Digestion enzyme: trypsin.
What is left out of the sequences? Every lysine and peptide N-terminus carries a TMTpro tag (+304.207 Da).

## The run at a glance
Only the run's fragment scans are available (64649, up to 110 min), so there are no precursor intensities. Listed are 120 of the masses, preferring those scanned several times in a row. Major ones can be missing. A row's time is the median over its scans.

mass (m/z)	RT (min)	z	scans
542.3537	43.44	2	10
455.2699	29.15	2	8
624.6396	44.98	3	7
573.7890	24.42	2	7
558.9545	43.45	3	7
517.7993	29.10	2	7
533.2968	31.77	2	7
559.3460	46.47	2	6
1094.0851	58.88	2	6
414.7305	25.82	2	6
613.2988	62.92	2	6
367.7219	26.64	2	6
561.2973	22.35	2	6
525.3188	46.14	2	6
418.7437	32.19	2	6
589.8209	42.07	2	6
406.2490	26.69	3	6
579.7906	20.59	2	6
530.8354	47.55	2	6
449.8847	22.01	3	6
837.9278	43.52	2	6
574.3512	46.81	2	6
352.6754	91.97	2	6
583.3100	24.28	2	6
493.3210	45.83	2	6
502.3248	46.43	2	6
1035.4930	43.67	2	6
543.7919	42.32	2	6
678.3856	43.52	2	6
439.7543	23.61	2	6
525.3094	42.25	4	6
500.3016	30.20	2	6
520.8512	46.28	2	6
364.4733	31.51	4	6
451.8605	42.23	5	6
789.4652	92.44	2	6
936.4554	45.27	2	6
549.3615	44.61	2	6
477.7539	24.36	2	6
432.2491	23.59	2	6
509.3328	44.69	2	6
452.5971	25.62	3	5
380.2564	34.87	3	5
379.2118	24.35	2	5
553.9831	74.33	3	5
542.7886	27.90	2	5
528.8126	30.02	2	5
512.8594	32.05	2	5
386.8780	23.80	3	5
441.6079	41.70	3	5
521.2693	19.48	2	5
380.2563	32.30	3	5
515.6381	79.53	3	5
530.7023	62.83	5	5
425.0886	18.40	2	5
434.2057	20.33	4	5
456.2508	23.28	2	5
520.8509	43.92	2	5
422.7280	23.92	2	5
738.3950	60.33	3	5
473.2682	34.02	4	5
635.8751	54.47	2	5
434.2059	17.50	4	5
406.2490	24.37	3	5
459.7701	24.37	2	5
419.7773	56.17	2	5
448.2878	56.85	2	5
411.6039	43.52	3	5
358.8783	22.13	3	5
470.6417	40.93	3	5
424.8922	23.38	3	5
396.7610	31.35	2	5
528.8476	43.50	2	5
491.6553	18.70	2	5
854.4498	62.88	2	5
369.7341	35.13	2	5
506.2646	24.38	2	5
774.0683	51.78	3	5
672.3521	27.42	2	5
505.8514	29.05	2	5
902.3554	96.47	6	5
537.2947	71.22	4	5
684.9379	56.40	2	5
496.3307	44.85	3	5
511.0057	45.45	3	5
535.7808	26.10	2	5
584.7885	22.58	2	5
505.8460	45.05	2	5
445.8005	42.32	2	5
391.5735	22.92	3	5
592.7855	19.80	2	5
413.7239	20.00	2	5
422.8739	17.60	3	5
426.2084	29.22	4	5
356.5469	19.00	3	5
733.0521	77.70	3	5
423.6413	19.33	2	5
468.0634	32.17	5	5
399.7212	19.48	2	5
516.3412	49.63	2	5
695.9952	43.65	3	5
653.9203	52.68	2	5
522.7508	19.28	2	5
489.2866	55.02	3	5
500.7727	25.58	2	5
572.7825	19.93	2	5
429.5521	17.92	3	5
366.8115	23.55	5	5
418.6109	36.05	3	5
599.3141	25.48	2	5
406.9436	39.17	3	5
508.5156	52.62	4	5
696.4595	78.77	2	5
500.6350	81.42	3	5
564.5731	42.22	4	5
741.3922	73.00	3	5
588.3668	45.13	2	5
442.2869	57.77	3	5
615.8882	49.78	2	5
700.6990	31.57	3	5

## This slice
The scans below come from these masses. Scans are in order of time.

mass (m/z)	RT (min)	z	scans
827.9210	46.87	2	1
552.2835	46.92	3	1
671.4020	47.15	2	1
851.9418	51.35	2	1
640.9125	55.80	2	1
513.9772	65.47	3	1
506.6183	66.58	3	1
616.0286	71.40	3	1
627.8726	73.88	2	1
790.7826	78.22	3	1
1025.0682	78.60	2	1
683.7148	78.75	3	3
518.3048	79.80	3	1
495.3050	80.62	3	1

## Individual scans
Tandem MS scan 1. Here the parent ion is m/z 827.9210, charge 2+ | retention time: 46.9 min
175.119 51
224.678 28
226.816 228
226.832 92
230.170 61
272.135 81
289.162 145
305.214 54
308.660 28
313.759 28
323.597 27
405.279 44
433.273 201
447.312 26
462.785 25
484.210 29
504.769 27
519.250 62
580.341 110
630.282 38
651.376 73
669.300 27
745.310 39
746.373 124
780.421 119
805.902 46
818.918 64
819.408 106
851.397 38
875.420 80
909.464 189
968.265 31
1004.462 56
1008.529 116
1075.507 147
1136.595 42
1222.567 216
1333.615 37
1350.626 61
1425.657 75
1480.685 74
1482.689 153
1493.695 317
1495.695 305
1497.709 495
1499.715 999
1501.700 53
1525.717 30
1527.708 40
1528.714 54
Fragment annotation:
mz,ion
175.119,y1 +R
289.162,y2 +N
519.250,y4 +TE
746.373,y6 +VQ
875.420,y7 +E
1004.462,y8 +E
1075.507,y9 +A
1222.567,y10 +F
433.273,b1 +Q
580.341,b2 +F
651.376,b3 +A
780.421,b4 +E
909.464,b5 +E
1008.529,b6 +V
1136.595,b7 +Q
272.135,y2-17
630.282,y5-17
405.279,a1
818.918,p-18(2+)
819.408,p-17(2+)
305.214,intact tag
Proposed peptide: QFAEEVQTENR [0.99]

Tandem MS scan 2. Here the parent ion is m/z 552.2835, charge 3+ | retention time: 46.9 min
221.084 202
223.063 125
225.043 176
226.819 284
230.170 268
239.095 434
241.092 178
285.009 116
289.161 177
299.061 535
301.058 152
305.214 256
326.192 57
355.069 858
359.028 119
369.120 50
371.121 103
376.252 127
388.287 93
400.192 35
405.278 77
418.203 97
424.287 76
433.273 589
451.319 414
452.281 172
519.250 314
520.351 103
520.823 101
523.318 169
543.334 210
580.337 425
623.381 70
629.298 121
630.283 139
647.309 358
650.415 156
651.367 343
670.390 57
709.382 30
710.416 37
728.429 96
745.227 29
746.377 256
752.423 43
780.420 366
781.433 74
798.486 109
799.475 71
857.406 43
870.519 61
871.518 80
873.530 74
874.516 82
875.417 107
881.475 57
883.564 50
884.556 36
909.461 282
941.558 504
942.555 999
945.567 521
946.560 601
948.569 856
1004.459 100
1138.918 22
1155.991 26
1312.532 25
Same neutral mass as scan 1, in a different charge state and at about the same time. Shared peaks include that scan's b2, b4, b5, y2, y4, y6, y7 and y8.
Fragment annotation:
mz,ion
289.161,y2 +NR
418.203,y3 +E
519.250,y4 +T
647.309,y5 +Q
746.377,y6 +V
875.417,y7 +E
1004.459,y8 +E
433.273,b1 +Q
580.337,b2 +F
780.420,b4 +AE
909.461,b5 +E
400.192,y3-18
629.298,y5-18
630.283,y5-17
857.406,y7-18
405.278,a1
623.381,a3
752.423,a4
305.214,intact tag
Proposed peptide: QFAEEVQTENR [0.99]

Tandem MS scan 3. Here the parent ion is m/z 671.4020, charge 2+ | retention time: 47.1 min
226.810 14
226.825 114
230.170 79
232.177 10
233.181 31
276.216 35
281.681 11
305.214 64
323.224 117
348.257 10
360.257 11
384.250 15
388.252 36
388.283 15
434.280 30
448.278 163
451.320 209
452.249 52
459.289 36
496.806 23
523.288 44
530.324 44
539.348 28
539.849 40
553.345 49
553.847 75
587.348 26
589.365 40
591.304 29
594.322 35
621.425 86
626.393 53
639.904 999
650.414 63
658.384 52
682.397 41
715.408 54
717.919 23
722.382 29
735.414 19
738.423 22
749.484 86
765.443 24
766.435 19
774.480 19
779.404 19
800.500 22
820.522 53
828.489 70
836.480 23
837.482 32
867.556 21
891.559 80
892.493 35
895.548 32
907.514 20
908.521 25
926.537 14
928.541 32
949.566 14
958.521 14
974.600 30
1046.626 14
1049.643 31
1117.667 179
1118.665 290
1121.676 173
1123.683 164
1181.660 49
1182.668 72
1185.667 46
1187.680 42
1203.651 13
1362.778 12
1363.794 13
Fragment annotation: none
Proposed peptide: no peptide assigned
A peptide near this m/z would explain some peaks: M[Oxidation]AAGAGIK (2+), giving y1 451.320, b2 523.288, b3 594.322, y3 621.425, b5 722.382, y5 749.484, b6 779.404, y6 820.522, y7 891.559, b7 892.493

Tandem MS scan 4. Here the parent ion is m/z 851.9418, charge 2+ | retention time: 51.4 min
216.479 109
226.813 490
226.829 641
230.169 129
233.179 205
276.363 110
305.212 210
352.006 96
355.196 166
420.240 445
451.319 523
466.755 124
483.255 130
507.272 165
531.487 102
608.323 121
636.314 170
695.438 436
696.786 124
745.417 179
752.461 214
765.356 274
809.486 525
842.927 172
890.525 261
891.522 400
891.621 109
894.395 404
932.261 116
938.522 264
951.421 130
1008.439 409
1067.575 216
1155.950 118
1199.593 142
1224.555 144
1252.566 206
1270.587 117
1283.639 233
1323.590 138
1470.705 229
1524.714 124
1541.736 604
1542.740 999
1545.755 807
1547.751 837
Fragment annotation:
mz,ion
451.319,y1 +K
695.438,y3 +PF
752.461,y4 +G
809.486,y5 +G
938.522,y6 +E
1067.575,y7 +E
1283.639,y9 +SE
420.240,b1 +D
507.272,b2 +S
636.314,b3 +E
765.356,b4 +E
894.395,b5 +E
951.421,b6 +G
1008.439,b7 +G
1252.566,b9 +PF
608.323,a3
842.927,p-18(2+)
305.212,intact tag
Proposed peptide: DSEEEGGPFK [0.99]

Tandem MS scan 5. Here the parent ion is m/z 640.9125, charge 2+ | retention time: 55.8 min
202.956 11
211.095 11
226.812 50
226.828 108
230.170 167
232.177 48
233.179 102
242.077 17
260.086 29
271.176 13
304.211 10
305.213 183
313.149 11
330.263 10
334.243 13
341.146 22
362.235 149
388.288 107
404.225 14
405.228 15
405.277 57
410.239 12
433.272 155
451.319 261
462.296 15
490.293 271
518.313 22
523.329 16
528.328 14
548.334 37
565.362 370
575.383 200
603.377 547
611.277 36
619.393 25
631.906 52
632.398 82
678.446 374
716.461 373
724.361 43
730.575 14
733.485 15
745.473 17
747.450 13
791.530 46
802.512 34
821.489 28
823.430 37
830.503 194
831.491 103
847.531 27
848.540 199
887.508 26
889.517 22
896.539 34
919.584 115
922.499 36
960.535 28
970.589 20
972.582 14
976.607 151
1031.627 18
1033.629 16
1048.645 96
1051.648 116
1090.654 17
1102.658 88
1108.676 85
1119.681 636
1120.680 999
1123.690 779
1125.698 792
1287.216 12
Fragment annotation:
mz,ion
451.319,y1 +K
565.362,y2 +N
678.446,y3 +L
791.530,y4 +I
919.584,y6 +AG
362.235,b1 +G
433.272,b2 +A
490.293,b3 +G
603.377,b4 +I
716.461,b5 +L
830.503,b6 +N
548.334,y2-17
334.243,a1
405.277,a2
462.296,a3
575.383,a4
802.512,a6
631.906,p-18(2+)
632.398,p-17(2+)
305.213,intact tag
Proposed peptide: GAGILNK [0.99]

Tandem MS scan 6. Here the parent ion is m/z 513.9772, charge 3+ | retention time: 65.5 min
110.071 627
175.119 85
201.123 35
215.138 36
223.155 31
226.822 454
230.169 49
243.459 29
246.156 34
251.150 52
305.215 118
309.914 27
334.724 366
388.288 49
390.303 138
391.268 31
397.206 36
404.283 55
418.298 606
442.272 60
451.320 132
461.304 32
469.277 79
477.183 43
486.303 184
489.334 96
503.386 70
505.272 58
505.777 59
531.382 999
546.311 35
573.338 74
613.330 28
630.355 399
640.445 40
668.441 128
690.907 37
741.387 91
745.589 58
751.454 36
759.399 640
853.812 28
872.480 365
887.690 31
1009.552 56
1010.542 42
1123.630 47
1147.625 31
Fragment annotation:
mz,ion
175.119,y1 +R
486.303,y4 +PLT
573.338,y5 +S
630.355,y6 +G
759.399,y7 +E
872.480,y8 +L
505.272,y9(2+) +H
418.298,b1 +I
531.382,b2 +I
668.441,b3 +H
334.724,b3(2+)
391.268,b4(2+) +L
469.277,y4-17
613.330,y6-17
741.387,y7-18
390.303,a1
503.386,a2
640.445,a3
215.138,LT internal
223.155,IH-28 internal
251.150,IH internal
110.071,imm H
305.215,intact tag
505.777,y9(2+) M+1
Proposed peptide: IIHLEGSPLTR [0.50]; else LIHLEGSPLTR [0.50]
The sequence fits with Ile and with Leu.

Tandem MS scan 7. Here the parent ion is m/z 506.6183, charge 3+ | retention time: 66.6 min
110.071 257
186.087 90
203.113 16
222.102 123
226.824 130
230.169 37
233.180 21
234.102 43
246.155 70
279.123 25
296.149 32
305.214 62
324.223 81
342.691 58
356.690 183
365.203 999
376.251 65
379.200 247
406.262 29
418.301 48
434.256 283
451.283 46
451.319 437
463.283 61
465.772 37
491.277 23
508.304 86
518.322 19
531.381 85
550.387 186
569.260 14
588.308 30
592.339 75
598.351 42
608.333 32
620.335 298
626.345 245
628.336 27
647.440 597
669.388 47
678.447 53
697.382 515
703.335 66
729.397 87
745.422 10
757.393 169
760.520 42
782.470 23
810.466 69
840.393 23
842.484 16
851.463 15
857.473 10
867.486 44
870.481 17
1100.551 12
Fragment annotation:
mz,ion
246.155,y2 +AR
588.308,y5 +LND
703.335,y6 +D
840.393,y7 +H
1100.551,y9 +LF
418.301,b1 +I
531.381,b2 +L
678.447,b3 +F
465.772,b5(2+) +HD
628.336,b8-17(2+)
110.071,imm H
305.214,intact tag
Proposed peptide: ILFHDLNDAR [0.90]
Likely also present: EWHLPVK (3+), giving y1 451.319, y2 550.387, b2 620.335, y3 647.440, b3 757.393, y4 760.520, b4 870.481

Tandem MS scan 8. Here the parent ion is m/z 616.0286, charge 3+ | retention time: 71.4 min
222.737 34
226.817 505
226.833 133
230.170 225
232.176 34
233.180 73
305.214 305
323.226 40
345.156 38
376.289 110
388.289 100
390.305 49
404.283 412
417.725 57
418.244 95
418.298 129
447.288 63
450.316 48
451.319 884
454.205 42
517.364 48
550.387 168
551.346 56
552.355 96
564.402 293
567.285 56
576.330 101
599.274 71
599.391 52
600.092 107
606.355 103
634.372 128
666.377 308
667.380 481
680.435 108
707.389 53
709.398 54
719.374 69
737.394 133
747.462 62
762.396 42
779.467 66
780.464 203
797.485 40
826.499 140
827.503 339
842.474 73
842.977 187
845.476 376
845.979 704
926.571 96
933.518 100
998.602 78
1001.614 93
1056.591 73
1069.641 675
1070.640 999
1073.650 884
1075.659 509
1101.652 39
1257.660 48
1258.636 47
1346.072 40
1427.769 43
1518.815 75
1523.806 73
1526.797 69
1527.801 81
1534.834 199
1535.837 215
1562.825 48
Fragment annotation: none
Proposed peptide: unknown

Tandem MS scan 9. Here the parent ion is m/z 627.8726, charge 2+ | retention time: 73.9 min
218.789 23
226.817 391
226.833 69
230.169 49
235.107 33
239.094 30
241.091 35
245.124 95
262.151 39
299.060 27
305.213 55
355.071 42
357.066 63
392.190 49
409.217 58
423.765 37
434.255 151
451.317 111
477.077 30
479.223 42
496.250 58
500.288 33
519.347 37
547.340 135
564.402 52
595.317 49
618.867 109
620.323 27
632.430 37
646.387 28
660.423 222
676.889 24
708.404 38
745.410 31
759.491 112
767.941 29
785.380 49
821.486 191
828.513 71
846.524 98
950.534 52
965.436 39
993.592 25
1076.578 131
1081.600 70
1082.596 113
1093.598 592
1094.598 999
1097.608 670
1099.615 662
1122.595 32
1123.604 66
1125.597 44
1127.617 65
Fragment annotation:
mz,ion
262.151,y2 +SR
409.217,y3 +F
496.250,y4 +S
595.317,y5 +V
708.404,y6 +L
821.486,y7 +L
434.255,b1 +E
547.340,b2 +L
660.423,b3 +L
759.491,b4 +V
846.524,b5 +S
993.592,b6 +F
245.124,y2-17
392.190,y3-17
479.223,y4-17
828.513,b5-18
519.347,a2
632.430,a3
618.867,p-18(2+)
305.213,intact tag
Proposed peptide: ELLVSFSR [0.99]

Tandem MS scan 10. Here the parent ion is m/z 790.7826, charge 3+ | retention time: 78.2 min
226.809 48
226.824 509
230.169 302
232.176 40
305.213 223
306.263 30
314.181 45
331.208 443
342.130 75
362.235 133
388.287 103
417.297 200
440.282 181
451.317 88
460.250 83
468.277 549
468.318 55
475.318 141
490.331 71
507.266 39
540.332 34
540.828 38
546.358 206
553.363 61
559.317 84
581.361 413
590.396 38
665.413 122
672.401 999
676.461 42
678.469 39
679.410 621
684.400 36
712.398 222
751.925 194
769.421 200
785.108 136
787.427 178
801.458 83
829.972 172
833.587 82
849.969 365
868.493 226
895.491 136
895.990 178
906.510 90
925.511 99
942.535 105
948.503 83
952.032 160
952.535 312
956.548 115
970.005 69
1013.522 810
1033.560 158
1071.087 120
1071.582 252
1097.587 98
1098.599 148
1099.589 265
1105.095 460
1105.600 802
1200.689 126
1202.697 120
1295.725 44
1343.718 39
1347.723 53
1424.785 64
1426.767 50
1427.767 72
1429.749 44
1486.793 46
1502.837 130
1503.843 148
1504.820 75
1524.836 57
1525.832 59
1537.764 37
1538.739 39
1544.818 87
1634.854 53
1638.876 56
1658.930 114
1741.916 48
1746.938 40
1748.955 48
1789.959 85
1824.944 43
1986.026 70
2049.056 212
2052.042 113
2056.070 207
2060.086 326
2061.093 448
Fragment annotation:
mz,ion
331.208,y3 +GVR
460.250,y4 +E
559.317,y5 +V
672.401,y6 +L
787.427,y7 +D
1013.522,y9 +PE
507.266,y9(2+)
1502.837,y11 +GK
751.925,y11(2+)
801.458,y12(2+) +V
1658.930,y13 +G
829.972,y13(2+)
1789.959,y14 +M
895.491,y14(2+)
952.032,y15(2+) +L
468.277,b1 +Y
581.361,b2 +L
712.398,b3 +M
769.421,b4 +G
868.493,b5 +V
925.511,b6 +G
679.410,b7(2+) +K
849.969,b10(2+) +PED
906.510,b11(2+) +L
314.181,y3-17
440.282,a1
553.363,a2
684.400,a3
785.108,p-17(3+)
342.130,PED internal
490.331,GK internal
305.213,intact tag
895.990,y14(2+) M+1
952.535,y15(2+) M+1
1503.843,y11 M+1
Proposed peptide: YLMGVGKPEDLVEGVR [0.99]

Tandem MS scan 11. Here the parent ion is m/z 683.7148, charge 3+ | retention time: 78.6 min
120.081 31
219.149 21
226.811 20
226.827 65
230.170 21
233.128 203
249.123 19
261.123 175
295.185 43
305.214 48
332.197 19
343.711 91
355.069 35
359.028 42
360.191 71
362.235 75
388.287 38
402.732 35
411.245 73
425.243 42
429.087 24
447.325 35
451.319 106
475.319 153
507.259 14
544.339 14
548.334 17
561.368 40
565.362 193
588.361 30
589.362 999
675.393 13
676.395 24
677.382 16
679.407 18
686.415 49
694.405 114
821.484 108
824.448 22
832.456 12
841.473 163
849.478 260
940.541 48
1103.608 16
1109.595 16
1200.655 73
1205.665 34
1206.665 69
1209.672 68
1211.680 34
Fragment annotation:
mz,ion
451.319,y1 +K
565.362,y2 +N
694.405,y3 +E
841.473,y4 +F
940.541,y5 +V
1103.608,y6 +Y
1200.655,y7 +P
362.235,b1 +G
475.319,b2 +I
589.362,b3 +N
686.415,b4 +P
849.478,b5 +Y
1109.595,b7 +PY
548.334,y2-17
676.395,y3-18
677.382,y3-17
824.448,y4-17
832.456,b5-17
447.325,a2
561.368,a3
821.484,a5
233.128,PY-28 internal
261.123,PY internal
360.191,PYV internal
507.259,PYVF internal
120.081,imm F
305.214,intact tag
Proposed peptide: GINPYPYVFENK [0.99]

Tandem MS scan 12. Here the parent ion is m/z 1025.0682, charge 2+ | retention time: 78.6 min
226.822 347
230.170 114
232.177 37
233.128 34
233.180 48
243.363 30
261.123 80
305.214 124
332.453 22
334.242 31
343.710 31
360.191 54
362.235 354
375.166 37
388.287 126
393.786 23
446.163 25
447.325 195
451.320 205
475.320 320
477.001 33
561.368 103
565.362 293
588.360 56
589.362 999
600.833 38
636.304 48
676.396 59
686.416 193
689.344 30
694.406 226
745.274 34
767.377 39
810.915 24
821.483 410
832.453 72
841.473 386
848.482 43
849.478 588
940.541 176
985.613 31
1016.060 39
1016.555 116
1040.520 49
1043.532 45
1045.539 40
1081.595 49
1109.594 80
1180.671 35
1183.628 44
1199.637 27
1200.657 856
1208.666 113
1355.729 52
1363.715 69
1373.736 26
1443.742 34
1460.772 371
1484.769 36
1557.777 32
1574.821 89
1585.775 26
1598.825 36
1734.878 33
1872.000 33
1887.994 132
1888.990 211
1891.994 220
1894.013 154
The same neutral mass as scan 11, in a different charge state and at about the same time. Recurring here: that scan's b5, b7, y1, y2, y3, y4, y5 and y7.
Fragment annotation:
mz,ion
451.320,y1 +K
565.362,y2 +N
694.406,y3 +E
841.473,y4 +F
940.541,y5 +V
1200.657,y7 +PY
600.833,y7(2+)
1363.715,y8 +Y
1460.772,y9 +P
1574.821,y10 +N
362.235,b1 +G
475.320,b2 +I
589.362,b3 +N
686.416,b4 +P
849.478,b5 +Y
1109.594,b7 +PY
1208.666,b8 +V
1355.729,b9 +F
1484.769,b10 +E
1598.825,b11 +N
676.396,y3-18
1183.628,y7-17
1443.742,y9-17
1557.777,y10-17
832.453,b5-17
334.242,a1
447.325,a2
561.368,a3
821.483,a5
1081.595,a7
1180.671,a8
1016.060,p-18(2+)
1016.555,p-17(2+)
233.128,PY-28 internal
261.123,PY internal
360.191,PYV internal
375.166,NPY internal
636.304,PYVFE internal
767.377,PYPYVF internal
305.214,intact tag
Proposed peptide: GINPYPYVFENK [0.99]

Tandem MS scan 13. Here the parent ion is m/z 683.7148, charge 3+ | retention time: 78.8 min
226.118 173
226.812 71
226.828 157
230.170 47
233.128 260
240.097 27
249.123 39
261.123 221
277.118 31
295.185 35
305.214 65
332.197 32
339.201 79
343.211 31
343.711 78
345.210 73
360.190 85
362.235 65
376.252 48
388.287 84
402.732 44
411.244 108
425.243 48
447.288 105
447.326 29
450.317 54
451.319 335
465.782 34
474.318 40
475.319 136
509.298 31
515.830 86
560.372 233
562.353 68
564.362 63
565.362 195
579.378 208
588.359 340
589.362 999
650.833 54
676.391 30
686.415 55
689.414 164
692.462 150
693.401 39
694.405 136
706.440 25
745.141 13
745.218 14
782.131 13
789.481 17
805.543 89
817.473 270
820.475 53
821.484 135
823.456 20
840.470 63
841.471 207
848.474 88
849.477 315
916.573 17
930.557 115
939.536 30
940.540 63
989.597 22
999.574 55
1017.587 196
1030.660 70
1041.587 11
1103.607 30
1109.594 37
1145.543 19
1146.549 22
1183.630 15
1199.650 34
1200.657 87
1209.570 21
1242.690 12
The same precursor as scan 11 and at about the same time. Recurring here: that scan's b7, y1, y2, y3, y4, y5, y6 and y7.
Fragment annotation:
mz,ion
451.319,y1 +K
565.362,y2 +N
694.405,y3 +E
841.471,y4 +F
940.540,y5 +V
1103.607,y6 +Y
1200.657,y7 +P
362.235,b1 +G
475.319,b2 +I
589.362,b3 +N
686.415,b4 +P
849.477,b5 +Y
1109.594,b7 +PY
676.391,y3-18
823.456,y4-18
1183.630,y7-17
447.326,a2
821.484,a5
360.190,PYV internal
305.214,intact tag
Proposed peptide: GINPYPYVFENK [0.99]
Likely also present: AAIEQLSPQLLQK (3+), giving b2 447.288, b3 560.372, y2 579.378, b4 689.414, y3 692.462, y4 805.543, b5 817.473, b6 930.557, b7 1017.587, y6 1030.660

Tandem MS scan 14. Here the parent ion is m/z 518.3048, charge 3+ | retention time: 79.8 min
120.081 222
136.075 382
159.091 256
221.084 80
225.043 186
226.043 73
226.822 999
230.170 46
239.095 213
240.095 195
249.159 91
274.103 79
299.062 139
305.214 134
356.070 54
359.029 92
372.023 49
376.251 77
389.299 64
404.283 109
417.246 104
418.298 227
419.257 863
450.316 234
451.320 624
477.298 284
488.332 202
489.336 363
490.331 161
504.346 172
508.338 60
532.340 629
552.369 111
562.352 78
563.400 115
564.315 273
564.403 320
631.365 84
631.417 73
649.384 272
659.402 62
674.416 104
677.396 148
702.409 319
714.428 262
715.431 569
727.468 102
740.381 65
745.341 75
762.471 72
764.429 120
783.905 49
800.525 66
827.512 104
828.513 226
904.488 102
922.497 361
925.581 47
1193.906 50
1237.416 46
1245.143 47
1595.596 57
Fragment annotation:
mz,ion
417.246,y3 +LER
564.315,y4 +F
677.396,y5 +L
764.429,y6 +S
922.497,y8 +GT
419.257,b1 +N
532.340,b2 +I
631.417,b3 +V
904.488,y8-18
504.346,a2
120.081,imm F
305.214,intact tag
Proposed peptide: NIVGTSLFLER [0.95]

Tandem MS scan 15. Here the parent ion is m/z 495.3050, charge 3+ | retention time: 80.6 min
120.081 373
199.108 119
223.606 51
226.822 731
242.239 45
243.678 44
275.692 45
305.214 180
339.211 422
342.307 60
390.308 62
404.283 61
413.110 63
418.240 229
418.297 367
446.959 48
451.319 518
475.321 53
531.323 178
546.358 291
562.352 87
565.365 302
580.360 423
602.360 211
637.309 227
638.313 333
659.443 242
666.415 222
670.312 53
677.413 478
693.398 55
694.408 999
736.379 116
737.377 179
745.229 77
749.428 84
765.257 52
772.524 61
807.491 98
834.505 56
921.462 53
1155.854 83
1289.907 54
Fragment annotation:
mz,ion
451.319,y1 +K
580.360,y2 +E
677.413,y3 +P
339.211,y3(2+)
418.297,b1 +L
565.365,b2 +F
694.408,b3 +E
807.491,b4 +I
562.352,y2-18
666.415,a3
120.081,imm F
305.214,intact tag
Proposed peptide: LFEIPEK [0.99]
Likely also present: MSDVFALSVGR (3+), giving y4 418.240, y5 531.323, y6 602.360, b3 638.313, b4 737.377, y7 749.428

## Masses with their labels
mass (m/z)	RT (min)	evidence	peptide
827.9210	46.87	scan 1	QFAEEVQTENR
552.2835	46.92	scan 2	QFAEEVQTENR
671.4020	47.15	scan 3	unknown
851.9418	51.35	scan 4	DSEEEGGPFK
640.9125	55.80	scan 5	GAGILNK
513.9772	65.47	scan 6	IIHLEGSPLTR (I or L uncertain)
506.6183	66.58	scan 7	ILFHDLNDAR
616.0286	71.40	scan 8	unknown
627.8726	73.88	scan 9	ELLVSFSR
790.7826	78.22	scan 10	YLMGVGKPEDLVEGVR
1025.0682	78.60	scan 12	GINPYPYVFENK
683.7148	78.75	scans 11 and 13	GINPYPYVFENK
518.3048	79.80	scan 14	NIVGTSLFLER
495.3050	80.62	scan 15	LFEIPEK